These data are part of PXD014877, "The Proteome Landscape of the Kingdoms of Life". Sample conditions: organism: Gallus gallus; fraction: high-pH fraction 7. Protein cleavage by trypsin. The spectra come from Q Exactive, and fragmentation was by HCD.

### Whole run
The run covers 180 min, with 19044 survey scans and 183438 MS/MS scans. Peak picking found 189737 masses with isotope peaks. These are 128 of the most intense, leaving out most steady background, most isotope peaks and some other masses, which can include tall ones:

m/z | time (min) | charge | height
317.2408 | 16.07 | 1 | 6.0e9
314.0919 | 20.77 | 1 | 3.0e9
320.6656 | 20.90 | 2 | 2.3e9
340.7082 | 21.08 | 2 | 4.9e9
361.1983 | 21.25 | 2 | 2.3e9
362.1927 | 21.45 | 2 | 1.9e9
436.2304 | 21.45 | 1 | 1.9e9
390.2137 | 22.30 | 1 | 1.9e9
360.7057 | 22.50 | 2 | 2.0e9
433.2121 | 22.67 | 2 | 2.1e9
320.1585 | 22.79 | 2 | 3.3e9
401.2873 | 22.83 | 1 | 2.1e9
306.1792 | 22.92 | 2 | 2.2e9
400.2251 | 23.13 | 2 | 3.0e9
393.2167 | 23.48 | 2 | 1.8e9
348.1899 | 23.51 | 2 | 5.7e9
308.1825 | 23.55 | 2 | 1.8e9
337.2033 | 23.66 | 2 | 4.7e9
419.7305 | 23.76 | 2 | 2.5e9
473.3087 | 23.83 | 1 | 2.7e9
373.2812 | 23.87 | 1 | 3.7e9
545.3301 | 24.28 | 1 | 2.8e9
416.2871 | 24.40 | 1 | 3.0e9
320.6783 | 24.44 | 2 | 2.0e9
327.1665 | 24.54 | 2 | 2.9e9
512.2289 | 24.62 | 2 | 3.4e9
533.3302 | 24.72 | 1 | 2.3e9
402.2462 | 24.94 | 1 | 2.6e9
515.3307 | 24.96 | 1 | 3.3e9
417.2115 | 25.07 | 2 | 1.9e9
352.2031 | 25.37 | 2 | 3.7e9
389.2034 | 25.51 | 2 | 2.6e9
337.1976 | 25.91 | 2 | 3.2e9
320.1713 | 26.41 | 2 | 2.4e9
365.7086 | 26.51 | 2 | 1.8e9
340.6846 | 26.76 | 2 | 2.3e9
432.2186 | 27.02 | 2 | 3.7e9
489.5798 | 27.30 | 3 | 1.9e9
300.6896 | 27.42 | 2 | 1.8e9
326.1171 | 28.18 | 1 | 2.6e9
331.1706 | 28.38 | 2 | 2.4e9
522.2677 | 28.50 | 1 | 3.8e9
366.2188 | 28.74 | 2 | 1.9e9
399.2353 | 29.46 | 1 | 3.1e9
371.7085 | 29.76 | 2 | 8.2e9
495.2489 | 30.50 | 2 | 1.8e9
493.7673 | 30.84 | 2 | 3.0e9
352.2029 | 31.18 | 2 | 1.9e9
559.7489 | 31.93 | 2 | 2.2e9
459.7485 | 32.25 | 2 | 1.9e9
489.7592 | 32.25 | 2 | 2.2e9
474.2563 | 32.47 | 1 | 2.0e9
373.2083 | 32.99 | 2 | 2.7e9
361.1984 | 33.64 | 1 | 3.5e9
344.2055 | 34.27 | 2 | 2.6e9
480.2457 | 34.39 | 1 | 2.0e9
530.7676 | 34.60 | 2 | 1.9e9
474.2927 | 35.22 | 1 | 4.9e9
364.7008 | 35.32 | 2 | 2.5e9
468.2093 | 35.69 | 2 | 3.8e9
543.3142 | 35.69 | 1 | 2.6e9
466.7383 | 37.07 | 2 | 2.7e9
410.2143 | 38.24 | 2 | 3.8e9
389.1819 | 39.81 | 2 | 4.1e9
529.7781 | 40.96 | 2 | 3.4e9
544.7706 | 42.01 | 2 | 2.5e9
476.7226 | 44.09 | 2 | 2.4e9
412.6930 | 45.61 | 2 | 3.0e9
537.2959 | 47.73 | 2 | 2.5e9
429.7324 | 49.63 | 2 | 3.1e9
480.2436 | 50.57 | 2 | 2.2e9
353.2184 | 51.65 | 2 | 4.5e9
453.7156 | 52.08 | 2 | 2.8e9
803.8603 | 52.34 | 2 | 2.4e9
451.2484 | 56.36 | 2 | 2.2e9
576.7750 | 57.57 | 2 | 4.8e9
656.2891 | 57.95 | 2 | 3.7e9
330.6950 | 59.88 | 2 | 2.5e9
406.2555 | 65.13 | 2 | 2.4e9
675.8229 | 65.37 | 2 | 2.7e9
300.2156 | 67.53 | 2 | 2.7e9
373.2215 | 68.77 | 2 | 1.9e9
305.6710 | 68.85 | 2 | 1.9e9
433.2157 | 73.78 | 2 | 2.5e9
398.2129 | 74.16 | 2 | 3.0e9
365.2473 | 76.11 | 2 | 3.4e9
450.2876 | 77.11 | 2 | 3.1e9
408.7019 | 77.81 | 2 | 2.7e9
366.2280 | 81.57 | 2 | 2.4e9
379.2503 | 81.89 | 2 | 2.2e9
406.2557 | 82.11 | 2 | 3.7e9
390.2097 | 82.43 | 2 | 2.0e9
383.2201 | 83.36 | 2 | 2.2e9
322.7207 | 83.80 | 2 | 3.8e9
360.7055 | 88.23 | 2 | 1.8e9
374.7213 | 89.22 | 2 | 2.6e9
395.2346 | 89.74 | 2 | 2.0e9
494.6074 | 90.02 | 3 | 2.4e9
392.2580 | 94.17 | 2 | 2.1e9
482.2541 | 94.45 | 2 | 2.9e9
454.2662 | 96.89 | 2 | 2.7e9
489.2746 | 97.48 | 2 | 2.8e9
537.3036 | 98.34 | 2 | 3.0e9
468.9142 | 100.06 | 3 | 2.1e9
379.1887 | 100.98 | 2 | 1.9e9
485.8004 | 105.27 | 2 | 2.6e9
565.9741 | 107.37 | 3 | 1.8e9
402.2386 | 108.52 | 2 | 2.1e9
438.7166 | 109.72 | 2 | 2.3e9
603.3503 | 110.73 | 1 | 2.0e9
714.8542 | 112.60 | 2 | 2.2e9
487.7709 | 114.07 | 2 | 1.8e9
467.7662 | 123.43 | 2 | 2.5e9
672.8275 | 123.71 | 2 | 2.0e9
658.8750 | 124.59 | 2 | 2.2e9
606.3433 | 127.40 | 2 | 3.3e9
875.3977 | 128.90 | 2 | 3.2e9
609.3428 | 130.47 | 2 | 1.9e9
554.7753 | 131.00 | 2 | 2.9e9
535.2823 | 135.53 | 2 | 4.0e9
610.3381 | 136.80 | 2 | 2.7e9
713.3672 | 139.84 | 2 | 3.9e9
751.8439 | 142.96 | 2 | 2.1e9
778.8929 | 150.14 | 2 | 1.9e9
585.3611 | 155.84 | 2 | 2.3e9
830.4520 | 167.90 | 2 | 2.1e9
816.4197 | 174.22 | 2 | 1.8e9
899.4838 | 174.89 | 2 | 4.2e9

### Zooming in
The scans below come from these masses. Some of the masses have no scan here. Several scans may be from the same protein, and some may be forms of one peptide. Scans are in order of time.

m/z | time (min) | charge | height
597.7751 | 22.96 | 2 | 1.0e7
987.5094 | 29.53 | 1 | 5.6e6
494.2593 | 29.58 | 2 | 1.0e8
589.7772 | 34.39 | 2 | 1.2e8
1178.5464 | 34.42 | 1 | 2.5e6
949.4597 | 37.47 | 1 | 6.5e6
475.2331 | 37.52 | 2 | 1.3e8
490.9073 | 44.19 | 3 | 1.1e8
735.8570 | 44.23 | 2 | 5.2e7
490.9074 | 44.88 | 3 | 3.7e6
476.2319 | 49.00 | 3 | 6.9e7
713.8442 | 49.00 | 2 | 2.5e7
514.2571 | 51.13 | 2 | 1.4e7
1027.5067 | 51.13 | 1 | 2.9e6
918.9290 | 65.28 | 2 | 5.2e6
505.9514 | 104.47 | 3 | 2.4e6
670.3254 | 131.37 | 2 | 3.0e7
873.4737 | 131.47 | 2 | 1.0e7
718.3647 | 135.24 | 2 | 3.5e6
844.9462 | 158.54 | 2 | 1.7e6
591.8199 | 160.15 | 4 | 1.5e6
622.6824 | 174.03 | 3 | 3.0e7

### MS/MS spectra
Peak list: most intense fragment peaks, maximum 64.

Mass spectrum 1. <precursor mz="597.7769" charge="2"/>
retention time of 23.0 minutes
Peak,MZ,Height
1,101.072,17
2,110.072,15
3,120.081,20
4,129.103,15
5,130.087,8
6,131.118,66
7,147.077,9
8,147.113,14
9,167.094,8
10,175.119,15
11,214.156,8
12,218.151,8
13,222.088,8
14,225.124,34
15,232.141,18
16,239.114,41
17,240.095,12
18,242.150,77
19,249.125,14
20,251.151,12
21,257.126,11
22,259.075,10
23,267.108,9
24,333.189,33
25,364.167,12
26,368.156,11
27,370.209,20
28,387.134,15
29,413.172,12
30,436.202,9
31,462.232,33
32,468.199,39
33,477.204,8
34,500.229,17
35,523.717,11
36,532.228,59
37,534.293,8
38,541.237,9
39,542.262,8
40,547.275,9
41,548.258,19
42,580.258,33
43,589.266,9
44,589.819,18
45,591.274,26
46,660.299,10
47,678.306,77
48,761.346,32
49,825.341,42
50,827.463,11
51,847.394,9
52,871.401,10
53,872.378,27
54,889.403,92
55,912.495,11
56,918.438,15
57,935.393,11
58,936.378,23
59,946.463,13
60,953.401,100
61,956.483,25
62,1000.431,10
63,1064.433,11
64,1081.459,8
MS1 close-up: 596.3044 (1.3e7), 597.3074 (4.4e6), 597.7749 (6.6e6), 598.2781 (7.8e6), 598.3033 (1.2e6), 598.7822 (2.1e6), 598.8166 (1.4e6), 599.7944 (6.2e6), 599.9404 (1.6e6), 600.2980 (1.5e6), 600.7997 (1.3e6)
Candidate peptides:
  IQQM[Oxidation]SEETGR | 99%
Peak identities:
101.07,imm. Q
175.12,y1
214.16,a2
225.12,b2-NH3
232.14,y2
242.15,b2
257.13,internal-QQ
333.19,y3
370.21,b3
413.17,y7++
462.23,y4
468.20,y8-H2O++
477.20,y8++
532.23,y9-H2O++
541.24,y9++
589.27,parent-NH3++
591.27,y5
660.30,y6-H2O
678.31,y6
761.35,y7-CH4SO
825.34,y7
889.40,y8-CH4SO
935.39,y8-H2O
936.38,y8-NH3
953.40,y8
1064.43,y9-NH3
1081.46,y9

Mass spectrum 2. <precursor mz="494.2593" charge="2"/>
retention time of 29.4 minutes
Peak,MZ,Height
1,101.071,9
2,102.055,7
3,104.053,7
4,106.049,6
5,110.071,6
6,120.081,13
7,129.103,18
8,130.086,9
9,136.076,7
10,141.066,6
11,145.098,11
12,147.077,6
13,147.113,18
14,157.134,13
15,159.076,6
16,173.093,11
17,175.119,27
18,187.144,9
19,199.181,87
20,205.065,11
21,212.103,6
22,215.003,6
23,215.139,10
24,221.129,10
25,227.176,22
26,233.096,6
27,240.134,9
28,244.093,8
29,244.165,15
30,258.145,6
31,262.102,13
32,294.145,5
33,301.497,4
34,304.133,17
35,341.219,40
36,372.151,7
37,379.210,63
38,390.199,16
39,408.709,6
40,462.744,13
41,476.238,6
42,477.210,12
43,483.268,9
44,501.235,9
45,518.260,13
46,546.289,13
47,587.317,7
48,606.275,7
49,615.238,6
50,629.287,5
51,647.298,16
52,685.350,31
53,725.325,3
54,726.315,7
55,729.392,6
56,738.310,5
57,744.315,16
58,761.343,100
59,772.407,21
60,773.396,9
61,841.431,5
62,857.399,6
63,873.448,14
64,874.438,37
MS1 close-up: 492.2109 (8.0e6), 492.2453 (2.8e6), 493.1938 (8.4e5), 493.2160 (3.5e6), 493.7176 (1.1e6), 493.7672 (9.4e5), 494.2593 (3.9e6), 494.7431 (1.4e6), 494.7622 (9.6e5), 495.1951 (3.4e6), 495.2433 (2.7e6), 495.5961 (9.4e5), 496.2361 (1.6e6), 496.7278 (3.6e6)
Candidate peptides:
  LLNEQNEK | 95%
Peak identities:
101.07,imm. Q
102.06,imm. E
129.10,y1-H2O
130.09,y1-NH3
147.11,y1
199.18,a2
227.18,b2
244.09,internal-NE
258.15,y2-H2O
341.22,b3
372.15,internal-NEQ
390.20,y3
501.24,y4-NH3
518.26,y4
629.29,y5-H2O
647.30,y5
744.32,y6-NH3
761.34,y6
857.40,y7-NH3

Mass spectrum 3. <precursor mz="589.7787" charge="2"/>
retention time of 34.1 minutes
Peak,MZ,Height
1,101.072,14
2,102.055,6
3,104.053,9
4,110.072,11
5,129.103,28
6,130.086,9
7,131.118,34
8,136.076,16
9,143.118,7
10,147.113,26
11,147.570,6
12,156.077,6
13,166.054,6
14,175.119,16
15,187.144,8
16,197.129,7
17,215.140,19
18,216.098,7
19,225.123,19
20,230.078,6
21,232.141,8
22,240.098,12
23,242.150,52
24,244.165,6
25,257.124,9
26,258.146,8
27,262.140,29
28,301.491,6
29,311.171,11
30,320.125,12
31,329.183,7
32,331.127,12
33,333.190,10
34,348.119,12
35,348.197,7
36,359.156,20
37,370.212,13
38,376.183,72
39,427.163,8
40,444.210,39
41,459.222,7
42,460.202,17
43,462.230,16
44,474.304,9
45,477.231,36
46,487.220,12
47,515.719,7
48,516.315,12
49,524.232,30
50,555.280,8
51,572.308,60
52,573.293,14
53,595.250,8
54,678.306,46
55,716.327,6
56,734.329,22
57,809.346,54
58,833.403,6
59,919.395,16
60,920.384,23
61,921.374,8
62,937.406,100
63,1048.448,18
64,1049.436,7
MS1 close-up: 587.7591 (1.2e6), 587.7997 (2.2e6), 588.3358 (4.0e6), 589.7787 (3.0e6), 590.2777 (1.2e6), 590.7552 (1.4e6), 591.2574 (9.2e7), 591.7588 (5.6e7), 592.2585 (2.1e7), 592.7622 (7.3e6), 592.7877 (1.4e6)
Against scan 1, the neutral mass is about 16.00 Da lighter. Recurring here: scan 1's b2, b3, y1, y2, y3, y4 and y6. Shifted by that mass: scan 1's y7 to 809.35, y8 to 937.41.
Candidate peptides:
  IQQMSEETGR | 99%
Peak identities:
101.07,imm. Q
102.06,imm. E
104.05,imm. M
175.12,y1
225.12,b2-NH3
232.14,y2
242.15,b2
333.19,y3
370.21,b3
460.20,y8-H2O++
462.23,y4
524.23,y9-H2O++
678.31,y6
809.35,y7
919.40,y8-H2O
920.38,y8-NH3
937.41,y8

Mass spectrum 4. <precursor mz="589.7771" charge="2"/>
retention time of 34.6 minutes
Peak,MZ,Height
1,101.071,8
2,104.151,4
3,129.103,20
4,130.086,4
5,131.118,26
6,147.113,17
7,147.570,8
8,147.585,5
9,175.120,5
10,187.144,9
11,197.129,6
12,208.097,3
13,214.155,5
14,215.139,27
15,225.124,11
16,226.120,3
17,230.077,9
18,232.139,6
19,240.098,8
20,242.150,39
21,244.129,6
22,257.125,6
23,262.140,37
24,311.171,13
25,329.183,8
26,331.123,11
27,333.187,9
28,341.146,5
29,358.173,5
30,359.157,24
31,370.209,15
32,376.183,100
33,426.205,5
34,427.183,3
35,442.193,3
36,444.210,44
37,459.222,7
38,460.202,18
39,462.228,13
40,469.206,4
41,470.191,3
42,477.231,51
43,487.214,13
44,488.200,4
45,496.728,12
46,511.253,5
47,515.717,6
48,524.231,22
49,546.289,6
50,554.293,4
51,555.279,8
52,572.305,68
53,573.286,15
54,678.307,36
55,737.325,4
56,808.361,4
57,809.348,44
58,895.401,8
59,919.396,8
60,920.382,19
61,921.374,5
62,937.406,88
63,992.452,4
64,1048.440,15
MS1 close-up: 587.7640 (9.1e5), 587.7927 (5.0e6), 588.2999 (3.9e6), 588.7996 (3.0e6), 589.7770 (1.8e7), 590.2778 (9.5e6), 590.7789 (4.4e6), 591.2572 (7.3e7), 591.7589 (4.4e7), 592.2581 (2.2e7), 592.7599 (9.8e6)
The same precursor as scan 3. Shared peaks include scan 3's b3, y1, y2, y3, y4, y6, y7 and y8.
Candidate peptides:
  IQQMSEETGR | 99%
Peak identities:
101.07,imm. Q
175.12,y1
214.16,a2
225.12,b2-NH3
232.14,y2
242.15,b2
333.19,y3
370.21,b3
460.20,y8-H2O++
462.23,y4
469.21,y8++
524.23,y9-H2O++
678.31,y6
809.35,y7
919.40,y8-H2O
920.38,y8-NH3
937.41,y8
1048.44,y9-NH3

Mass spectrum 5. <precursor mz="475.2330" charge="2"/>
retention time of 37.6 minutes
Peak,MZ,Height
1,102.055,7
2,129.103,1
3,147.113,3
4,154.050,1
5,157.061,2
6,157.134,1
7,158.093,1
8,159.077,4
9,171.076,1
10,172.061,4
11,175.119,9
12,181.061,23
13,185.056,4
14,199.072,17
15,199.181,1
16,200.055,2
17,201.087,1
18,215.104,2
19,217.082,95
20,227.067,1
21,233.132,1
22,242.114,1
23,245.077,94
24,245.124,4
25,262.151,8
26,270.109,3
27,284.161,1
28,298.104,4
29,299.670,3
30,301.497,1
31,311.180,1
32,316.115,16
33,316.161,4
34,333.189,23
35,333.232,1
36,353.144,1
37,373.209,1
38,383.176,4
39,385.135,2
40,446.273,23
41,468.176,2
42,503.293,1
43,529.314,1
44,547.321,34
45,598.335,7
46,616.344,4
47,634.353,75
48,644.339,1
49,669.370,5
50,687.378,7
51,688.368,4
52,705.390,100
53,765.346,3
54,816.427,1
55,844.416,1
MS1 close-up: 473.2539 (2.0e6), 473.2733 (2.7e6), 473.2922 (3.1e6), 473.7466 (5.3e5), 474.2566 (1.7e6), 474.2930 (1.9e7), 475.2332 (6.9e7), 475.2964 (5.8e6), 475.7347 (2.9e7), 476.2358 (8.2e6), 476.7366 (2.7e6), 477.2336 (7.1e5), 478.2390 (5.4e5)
Candidate peptides:
  DEASTLASR | 99%
Peak identities:
102.06,imm. E
158.09,y1-NH3
159.08,internal-AS
175.12,y1
201.09,internal-EA
217.08,a2
227.07,b2-H2O
245.08,b2
245.12,y2-NH3
262.15,y2
298.10,b3-H2O
316.12,b3
316.16,y3-NH3
333.19,y3
373.21,internal-ASTL
385.14,b4-H2O
446.27,y4
529.31,y5-H2O
547.32,y5
616.34,y6-H2O
634.35,y6
687.38,y7-H2O
688.37,y7-NH3
705.39,y7
816.43,y8-H2O

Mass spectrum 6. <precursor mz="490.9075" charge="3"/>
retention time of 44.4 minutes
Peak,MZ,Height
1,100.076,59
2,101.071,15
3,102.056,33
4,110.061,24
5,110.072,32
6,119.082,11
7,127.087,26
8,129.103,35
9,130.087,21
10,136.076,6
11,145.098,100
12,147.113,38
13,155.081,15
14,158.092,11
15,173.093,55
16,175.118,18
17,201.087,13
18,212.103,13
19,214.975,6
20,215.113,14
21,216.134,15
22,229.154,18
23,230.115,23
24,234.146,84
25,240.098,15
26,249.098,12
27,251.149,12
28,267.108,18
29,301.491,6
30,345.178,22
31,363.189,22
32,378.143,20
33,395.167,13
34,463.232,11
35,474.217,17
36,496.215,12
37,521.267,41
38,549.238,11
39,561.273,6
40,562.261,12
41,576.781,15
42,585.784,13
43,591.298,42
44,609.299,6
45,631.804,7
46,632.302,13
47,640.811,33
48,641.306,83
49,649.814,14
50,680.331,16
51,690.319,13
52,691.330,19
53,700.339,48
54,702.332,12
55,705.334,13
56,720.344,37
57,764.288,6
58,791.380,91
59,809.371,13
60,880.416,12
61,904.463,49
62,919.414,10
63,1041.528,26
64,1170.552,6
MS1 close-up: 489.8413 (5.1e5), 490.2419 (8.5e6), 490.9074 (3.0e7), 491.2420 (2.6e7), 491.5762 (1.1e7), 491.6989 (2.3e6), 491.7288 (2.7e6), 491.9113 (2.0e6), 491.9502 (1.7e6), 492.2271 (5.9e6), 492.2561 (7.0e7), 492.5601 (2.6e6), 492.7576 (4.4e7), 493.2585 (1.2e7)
Candidate peptides:
  ATQEHLAEVEESK | 99%
Peak identities:
101.07,imm. Q
102.06,imm. E
110.07,imm. H
129.10,y1-H2O
130.09,y1-NH3
145.10,a2
147.11,y1
155.08,b2-H2O
173.09,b2
201.09,internal-AE
212.10,internal-TQ-H2O
216.13,y2-H2O
230.12,internal-TQ
234.15,y2
249.10,internal-EH-H2O
251.15,internal-HL
267.11,internal-EH
345.18,y3-H2O
363.19,y3
395.17,internal-QEH
474.22,y4-H2O
496.22,internal-TQEH
521.27,y9++
549.24,b5-H2O
576.78,y10-H2O++
585.78,y10++
591.30,y5
640.81,y11-H2O++
641.31,y11-NH3++
649.81,y11++
680.33,b6
691.33,y12-H2O++
700.34,y12++
702.33,y6-H2O
720.34,y6
791.38,y7
880.42,b8
904.46,y8
1041.53,y9
1170.55,y10

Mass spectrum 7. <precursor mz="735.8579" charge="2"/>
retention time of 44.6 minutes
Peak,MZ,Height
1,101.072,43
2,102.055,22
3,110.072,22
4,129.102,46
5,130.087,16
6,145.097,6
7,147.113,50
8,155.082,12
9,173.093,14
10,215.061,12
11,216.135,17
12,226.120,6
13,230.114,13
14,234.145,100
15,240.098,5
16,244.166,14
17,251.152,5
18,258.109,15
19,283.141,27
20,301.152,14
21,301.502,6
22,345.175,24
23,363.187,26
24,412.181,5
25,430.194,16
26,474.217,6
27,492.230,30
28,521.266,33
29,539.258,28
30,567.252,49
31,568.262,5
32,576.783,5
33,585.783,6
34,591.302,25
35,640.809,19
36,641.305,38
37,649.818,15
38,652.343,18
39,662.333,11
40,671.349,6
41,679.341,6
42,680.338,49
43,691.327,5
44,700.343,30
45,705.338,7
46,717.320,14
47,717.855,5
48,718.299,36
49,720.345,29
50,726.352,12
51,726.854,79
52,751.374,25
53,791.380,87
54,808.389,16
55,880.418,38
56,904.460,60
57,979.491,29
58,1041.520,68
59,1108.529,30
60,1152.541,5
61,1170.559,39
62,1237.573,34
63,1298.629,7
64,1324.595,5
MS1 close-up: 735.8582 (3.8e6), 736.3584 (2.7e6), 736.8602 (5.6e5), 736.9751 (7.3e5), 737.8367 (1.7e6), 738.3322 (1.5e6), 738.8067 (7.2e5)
The same neutral mass as scan 6, in a different charge state and at about the same time. The peaks in common include that scan's y7, y8, y9, y9++, y10, y10++, y11++ and y12++.
Candidate peptides:
  ATQEHLAEVEESK | 99%
Peak identities:
101.07,imm. Q
102.06,imm. E
110.07,imm. H
129.10,y1-H2O
130.09,y1-NH3
145.10,a2
147.11,y1
155.08,b2-H2O
173.09,b2
216.14,y2-H2O
230.11,internal-TQ
234.15,y2
240.10,internal-QE-H2O
251.15,internal-HL
258.11,internal-QE
283.14,b3-H2O
301.15,b3
345.18,y3-H2O
363.19,y3
412.18,b4-H2O
430.19,b4
474.22,y4-H2O
492.23,y4
521.27,y9++
539.26,a5
567.25,b5
576.78,y10-H2O++
585.78,y10++
591.30,y5
640.81,y11-H2O++
641.31,y11-NH3++
649.82,y11++
652.34,a6
662.33,b6-H2O
680.34,b6
691.33,y12-H2O++
700.34,y12++
720.35,y6
726.85,parent-H2O++
751.37,b7
791.38,y7
880.42,b8
904.46,y8
979.49,b9
1041.52,y9
1108.53,b10
1152.54,y10-H2O
1170.56,y10
1237.57,b11
1298.63,y11
1324.60,b12

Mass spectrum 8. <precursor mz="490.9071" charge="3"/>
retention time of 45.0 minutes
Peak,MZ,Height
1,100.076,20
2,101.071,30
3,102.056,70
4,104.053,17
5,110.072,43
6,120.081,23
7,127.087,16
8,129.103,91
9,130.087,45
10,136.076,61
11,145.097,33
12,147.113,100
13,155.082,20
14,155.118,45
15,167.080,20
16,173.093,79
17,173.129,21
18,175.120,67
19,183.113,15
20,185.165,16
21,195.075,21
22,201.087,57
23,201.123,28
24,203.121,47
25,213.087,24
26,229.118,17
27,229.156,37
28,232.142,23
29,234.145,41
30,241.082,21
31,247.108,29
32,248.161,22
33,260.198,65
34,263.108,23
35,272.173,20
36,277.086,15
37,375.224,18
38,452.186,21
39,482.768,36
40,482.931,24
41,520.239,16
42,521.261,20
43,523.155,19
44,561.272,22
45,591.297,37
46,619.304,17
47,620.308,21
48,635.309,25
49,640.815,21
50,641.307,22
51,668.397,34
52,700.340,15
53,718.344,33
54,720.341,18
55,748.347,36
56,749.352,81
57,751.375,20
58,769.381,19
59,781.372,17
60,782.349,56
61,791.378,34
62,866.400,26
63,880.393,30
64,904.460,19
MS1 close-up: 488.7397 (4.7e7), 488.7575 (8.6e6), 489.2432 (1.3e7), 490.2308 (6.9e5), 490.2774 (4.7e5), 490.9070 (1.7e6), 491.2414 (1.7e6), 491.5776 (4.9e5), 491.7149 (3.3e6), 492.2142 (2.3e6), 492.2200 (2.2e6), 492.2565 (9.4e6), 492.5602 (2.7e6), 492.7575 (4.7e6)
The same precursor as scan 6. The peaks in common include that scan's y1, y2, y5, y6, y7, y8, y9++ and y12++.
Candidate peptides:
  ATQEHLAEVEESK | 99%
Peak identities:
101.07,imm. Q
102.06,imm. E
110.07,imm. H
129.10,y1-H2O
130.09,y1-NH3
145.10,a2
147.11,y1
155.08,b2-H2O
173.09,b2
234.15,y2
521.26,y9++
591.30,y5
640.82,y11-H2O++
641.31,y11-NH3++
700.34,y12++
720.34,y6
751.38,b7
791.38,y7
904.46,y8

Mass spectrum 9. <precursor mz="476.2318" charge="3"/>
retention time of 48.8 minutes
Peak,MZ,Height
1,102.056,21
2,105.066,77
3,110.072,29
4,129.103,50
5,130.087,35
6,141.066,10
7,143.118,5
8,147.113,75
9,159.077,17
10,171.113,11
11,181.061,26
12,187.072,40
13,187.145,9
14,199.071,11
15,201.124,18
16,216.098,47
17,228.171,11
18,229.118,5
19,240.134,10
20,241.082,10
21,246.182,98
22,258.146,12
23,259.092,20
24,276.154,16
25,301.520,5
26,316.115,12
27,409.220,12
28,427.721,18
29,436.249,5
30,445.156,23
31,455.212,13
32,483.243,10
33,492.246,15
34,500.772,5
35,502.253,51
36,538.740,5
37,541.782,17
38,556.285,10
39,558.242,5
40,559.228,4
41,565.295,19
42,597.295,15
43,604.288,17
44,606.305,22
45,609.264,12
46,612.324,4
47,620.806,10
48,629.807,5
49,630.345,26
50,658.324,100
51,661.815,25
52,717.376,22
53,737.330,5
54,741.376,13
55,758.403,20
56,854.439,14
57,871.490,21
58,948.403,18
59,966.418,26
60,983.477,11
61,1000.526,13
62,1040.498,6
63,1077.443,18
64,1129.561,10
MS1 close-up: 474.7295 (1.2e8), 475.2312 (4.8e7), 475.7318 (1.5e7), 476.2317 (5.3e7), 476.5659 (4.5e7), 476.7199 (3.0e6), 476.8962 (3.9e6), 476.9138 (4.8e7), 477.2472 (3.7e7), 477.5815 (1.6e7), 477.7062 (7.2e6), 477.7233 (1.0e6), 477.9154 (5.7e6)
Candidate peptides:
  SQEVEHLNEDVK | 99%
Peak identities:
102.06,imm. E
110.07,imm. H
129.10,y1-H2O
130.09,y1-NH3
147.11,y1
199.07,b2-NH3
216.10,b2
228.17,y2-H2O
246.18,y2
427.72,y7++
483.24,y8-H2O++
492.25,y8++
541.78,y9++
597.30,y10-H2O++
604.29,y5
606.31,y10++
661.82,y11-NH3++
717.38,y6
854.44,y7
983.48,y8
Looks chimeric with: IGEEEIQKPEEK/3 at m/z 476.91, with b2 171.11, y2 276.15, y4 502.25, b5 558.24, y5 630.35, y6 758.40, y7 871.49, y8 1000.53

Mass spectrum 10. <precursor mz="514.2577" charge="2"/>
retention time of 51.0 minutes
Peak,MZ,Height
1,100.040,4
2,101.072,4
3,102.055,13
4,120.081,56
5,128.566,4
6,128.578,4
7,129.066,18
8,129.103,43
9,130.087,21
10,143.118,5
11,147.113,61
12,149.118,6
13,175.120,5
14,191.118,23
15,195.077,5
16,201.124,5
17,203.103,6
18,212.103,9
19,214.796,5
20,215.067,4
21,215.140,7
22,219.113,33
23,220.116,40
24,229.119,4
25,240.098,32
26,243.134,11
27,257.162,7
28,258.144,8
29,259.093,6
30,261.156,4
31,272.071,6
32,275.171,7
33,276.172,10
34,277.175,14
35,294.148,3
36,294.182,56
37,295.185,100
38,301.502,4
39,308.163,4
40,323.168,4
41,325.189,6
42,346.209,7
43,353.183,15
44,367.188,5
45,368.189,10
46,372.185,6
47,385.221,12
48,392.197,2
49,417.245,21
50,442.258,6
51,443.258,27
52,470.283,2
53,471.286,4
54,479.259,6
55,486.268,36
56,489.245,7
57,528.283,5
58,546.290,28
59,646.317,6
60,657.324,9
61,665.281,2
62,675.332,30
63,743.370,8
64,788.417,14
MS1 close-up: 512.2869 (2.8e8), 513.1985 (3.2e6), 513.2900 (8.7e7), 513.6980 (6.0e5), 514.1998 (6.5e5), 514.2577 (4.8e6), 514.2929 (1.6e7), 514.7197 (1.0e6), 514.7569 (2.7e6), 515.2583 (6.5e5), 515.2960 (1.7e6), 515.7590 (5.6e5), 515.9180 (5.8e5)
Candidate peptides:
  [Gln->pyro-Glu]-QQLEEAAQK | 99%
Peak identities:
101.07,imm. Q
102.06,imm. E
129.10,y1-H2O
130.09,y1-NH3
147.11,y1
212.10,a2
240.10,b2
257.16,y2-H2O
258.14,y2-NH3
275.17,y2
325.19,a3
346.21,y3
353.18,b3
417.25,y4
528.28,y5-H2O
546.29,y5
657.32,y6-H2O
665.28,b6-NH3
675.33,y6
788.42,y7

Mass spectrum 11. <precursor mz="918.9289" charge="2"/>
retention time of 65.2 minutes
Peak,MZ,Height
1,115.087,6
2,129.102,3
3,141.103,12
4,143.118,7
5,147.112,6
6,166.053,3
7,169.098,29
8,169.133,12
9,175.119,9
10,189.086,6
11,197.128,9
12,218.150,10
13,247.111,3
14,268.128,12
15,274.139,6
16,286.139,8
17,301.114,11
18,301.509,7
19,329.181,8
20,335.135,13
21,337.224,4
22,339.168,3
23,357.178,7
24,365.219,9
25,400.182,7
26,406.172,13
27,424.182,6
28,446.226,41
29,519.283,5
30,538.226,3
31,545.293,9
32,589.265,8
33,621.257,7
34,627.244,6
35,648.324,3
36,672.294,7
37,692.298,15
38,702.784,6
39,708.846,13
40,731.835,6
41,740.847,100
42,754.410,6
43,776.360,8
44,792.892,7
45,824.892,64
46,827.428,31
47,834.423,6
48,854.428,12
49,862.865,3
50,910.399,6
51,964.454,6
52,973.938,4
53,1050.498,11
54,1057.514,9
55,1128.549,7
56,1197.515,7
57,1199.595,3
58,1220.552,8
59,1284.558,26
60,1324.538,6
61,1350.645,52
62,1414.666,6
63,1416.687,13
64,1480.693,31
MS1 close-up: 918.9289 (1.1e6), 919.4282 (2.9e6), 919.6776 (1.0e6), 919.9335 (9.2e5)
Candidate peptides:
  STPAPVSM[Oxidation]SESVETAEAK | 99%
Peak identities:
129.10,y1-H2O
141.10,internal-PA-CO
147.11,y1
169.10,internal-PA
169.13,internal-PV-CO
189.09,b2
197.13,internal-PV
218.15,y2
268.13,b3-H2O
286.14,b3
329.18,y3-H2O
339.17,b4-H2O
357.18,b4
365.22,internal-PAPV
519.28,y5
648.32,y6
708.85,y14-CH4SO++
731.84,y14-H2O++
740.85,y14++
776.36,y15++
792.89,y16-CH4SO++
824.89,y16++
834.42,y8
910.40,parent-NH3++
1050.50,y10
1197.52,y11
1284.56,y12
1416.69,y14-CH4SO
1480.69,y14

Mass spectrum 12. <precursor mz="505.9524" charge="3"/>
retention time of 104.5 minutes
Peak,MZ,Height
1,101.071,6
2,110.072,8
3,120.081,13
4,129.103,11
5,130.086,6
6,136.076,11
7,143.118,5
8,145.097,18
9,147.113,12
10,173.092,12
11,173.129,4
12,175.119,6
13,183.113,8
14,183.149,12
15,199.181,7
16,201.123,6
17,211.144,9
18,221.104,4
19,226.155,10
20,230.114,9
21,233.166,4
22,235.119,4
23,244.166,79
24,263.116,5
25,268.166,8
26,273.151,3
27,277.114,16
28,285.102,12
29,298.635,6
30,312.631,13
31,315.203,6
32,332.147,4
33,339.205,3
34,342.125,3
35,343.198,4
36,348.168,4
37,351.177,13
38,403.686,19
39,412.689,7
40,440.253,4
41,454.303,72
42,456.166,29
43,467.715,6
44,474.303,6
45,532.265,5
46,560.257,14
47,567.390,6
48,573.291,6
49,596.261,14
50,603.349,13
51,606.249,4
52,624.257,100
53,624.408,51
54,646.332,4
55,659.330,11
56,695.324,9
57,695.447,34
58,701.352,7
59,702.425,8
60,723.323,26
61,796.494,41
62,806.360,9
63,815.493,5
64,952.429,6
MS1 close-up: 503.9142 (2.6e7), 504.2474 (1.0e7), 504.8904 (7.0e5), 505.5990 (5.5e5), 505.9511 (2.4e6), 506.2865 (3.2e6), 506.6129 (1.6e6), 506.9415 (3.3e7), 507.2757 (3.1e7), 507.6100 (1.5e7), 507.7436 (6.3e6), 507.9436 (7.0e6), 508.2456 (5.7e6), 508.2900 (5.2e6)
Candidate peptides:
  HH[Carbamidomethyl]QLQLVESIVR | 20%
  H[Carbamidomethyl]HQLQLVESIVR | 15%
  something else | 65%
Too few site-determining ions to place the modification firmly.
Peak identities (top candidate):
101.07,imm. Q
110.07,imm. H
175.12,y1
332.15,b2
343.20,y6-NH3++
351.18,b5++
474.30,y4
573.29,b4
603.35,y5
701.35,b5
702.43,y6
815.49,y7

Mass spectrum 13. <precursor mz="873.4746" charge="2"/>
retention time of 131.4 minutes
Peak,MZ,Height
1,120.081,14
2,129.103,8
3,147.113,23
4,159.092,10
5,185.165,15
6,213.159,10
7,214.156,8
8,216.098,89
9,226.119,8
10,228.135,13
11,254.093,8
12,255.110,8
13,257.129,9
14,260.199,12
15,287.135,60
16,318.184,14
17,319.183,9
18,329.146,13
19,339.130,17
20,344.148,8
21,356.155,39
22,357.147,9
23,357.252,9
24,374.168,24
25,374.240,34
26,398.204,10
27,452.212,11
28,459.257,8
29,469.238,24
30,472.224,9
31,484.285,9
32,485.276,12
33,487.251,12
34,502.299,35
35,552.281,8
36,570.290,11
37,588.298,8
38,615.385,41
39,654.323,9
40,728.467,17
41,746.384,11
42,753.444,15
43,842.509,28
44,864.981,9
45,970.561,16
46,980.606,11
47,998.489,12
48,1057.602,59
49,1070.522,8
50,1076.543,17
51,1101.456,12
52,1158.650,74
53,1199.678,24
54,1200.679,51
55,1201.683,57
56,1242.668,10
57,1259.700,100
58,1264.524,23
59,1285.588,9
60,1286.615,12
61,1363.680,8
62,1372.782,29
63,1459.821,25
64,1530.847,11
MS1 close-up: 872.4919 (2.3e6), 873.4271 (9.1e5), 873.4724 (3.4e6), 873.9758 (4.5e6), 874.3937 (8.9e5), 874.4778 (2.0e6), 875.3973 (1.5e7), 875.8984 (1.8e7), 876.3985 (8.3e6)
Candidate peptides:
  TNASLTTSQNLLQNLK | 99%
Peak identities:
129.10,y1-H2O
147.11,y1
216.10,b2
228.14,internal-NL
260.20,y2
287.14,b3
356.16,b4-H2O
374.17,b4
374.24,y3
459.26,a5
469.24,b5-H2O
484.29,y4-H2O
485.28,y4-NH3
487.25,b5
502.30,y4
570.29,b6-H2O
588.30,b6
615.39,y5
728.47,y6
842.51,y7
970.56,y8
1057.60,y9
1158.65,y10
1242.67,y11-NH3
1259.70,y11
1372.78,y12
1459.82,y13
1530.85,y14

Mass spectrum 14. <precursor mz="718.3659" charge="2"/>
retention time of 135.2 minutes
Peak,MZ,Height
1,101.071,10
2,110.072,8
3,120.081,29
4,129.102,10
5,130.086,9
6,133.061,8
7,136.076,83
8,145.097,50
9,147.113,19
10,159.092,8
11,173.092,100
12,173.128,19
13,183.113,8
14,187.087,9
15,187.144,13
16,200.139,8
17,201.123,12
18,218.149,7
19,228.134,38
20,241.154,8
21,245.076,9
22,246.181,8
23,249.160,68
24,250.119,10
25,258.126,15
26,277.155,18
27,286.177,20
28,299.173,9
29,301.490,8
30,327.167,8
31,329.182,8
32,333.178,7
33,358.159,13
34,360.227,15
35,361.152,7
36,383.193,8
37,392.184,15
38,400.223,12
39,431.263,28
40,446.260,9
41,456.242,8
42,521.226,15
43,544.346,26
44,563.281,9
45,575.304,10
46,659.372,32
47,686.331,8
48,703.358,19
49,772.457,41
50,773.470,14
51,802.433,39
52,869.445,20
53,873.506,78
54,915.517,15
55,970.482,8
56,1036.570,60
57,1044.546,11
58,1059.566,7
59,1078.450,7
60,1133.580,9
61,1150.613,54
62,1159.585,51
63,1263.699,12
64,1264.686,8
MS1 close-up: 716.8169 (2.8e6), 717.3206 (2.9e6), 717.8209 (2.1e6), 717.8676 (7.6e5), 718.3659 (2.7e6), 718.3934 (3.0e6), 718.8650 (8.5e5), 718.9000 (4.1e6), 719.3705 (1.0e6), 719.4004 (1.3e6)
Candidate peptides:
  YLDEIVQEVEAK | 99%
Peak identities:
101.07,imm. Q
129.10,y1-H2O
130.09,y1-NH3
136.08,imm. Y
147.11,y1
200.14,y2-H2O
201.12,y2-NH3
218.15,y2
249.16,a2
277.16,b2
329.18,y3-H2O
358.16,internal-LDE
392.18,b3
446.26,y4
456.24,internal-VQEV
521.23,b4
575.30,y5
686.33,y6-NH3
703.36,y6
802.43,y7
915.52,y8
1044.55,y9
1159.59,y10
Looks chimeric with: TALNYTLDIANVK/2 at m/z 718.40, with b2 173.09, y2 246.18, b3 286.18, y3 360.23, y4 431.26, y5 544.35, b5 563.28, y6 659.37, y7 772.46, y8 873.51, y9 1036.57, y10 1150.61, y11 1263.70

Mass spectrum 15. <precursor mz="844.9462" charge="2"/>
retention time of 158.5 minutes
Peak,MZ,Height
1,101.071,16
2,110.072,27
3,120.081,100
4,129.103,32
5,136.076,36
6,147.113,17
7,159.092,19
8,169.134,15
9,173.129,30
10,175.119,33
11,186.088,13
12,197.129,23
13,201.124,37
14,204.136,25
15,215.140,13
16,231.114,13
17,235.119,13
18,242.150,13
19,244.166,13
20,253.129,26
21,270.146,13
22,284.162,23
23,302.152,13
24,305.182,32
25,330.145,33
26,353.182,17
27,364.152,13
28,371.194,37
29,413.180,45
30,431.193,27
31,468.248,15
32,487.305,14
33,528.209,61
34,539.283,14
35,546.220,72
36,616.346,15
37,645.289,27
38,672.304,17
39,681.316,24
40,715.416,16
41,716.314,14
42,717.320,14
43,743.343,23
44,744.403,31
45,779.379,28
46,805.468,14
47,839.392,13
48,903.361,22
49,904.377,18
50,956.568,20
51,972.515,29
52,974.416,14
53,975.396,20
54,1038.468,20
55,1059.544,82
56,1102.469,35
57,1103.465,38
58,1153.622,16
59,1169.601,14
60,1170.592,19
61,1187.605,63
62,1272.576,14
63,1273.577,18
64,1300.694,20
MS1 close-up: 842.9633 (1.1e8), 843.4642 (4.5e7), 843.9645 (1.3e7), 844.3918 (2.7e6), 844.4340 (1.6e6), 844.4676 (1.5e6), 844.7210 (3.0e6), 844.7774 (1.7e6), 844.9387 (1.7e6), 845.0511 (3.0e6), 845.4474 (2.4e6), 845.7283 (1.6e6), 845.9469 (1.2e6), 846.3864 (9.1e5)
Candidate peptides:
  SLSTLQSEVQEALQR | 99%
Peak identities:
101.07,imm. Q
173.13,a2
175.12,y1
201.12,b2
270.15,b3-H2O
371.19,b4-H2O
487.31,y4
616.35,y5
744.40,y6
972.52,y8
1059.54,y9
1169.60,y10-H2O
1187.61,y10
1300.69,y11

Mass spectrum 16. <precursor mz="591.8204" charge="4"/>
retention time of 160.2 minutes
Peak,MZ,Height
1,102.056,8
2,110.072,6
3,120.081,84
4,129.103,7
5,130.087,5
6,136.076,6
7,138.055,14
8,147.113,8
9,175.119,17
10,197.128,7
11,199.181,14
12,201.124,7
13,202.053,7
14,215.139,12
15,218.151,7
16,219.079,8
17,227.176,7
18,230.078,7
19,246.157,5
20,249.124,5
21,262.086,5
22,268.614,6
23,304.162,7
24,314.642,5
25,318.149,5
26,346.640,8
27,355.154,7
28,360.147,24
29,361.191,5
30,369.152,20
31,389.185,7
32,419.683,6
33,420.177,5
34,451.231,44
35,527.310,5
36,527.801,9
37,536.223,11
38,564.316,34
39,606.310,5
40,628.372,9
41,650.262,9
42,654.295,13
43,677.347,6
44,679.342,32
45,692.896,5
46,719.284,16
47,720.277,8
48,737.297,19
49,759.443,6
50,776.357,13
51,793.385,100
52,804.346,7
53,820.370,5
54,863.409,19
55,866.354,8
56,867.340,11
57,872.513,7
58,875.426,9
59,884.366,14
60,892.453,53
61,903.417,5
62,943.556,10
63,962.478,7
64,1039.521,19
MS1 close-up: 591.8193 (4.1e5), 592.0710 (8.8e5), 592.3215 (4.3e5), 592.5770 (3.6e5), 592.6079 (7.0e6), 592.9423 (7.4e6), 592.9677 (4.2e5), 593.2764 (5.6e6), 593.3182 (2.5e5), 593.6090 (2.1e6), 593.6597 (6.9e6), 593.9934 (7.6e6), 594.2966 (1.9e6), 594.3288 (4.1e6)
Candidate peptides:
  ELMLHAADVEALQAIK[Carbamidomethyl]EQVAK | 35%
  something else | 65%
Peak identities:
102.06,a1
110.07,imm. H
129.10,y1-H2O
130.09,y1-NH3
147.11,y1
201.12,y2-NH3
215.14,a2
218.15,y2
527.31,y9-H2O++
527.80,y9-NH3++
606.31,b5-H2O
628.37,y11++
677.35,b6-H2O
692.90,y12++
759.44,y6
863.41,b8-H2O
872.51,y7
943.56,y8
962.48,b9-H2O

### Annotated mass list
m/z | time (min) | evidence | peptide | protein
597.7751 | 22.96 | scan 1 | IQQM[Oxidation]SEETGR | TPR
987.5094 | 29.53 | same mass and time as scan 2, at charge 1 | LLNEQNEK | TPR
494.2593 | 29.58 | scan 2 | LLNEQNEK | TPR
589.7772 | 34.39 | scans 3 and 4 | IQQMSEETGR | TPR
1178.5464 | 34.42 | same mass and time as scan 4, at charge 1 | IQQMSEETGR | TPR
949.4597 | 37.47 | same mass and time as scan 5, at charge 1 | DEASTLASR | TPR
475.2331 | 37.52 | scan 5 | DEASTLASR | TPR
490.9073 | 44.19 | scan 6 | ATQEHLAEVEESK | TPR
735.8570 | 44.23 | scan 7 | ATQEHLAEVEESK | TPR
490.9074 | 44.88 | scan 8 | ATQEHLAEVEESK | TPR
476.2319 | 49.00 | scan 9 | SQEVEHLNEDVK | TPR
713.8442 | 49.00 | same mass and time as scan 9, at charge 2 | SQEVEHLNEDVK | TPR
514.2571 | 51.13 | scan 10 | [Gln->pyro-Glu]-QQLEEAAQK | TPR
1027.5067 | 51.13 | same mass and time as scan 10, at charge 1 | [Gln->pyro-Glu]-QQLEEAAQK | TPR
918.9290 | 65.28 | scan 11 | STPAPVSM[Oxidation]SESVETAEAK | TPR
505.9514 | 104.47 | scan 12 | HH[Carbamidomethyl]QLQLVESIVR (only a guess) | TPR, if the peptide is right
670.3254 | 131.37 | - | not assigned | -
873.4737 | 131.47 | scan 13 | TNASLTTSQNLLQNLK | TPR
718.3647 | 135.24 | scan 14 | YLDEIVQEVEAK | TPR
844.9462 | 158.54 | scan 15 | SLSTLQSEVQEALQR | TPR
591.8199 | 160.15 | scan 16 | ELMLHAADVEALQAIK[Carbamidomethyl]EQVAK (only a guess) | TPR, if the peptide is right
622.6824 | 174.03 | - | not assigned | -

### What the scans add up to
- Scans 1, 2, 3, 4, 5, 6, 7, 8, 9, 10, 11, 13, 14 and 15: 10 peptides of Nucleoprotein TPR (TPR, A0A8V0ZIK0). These scans cover residues 221-232, 409-421, 508-519, 740-757, 780-787, 1128-1142, 1200-1208, 1229-1237, 1457-1466 and 1474-1489 of its 2454 residues. Scans 12 and 16 may belong here too.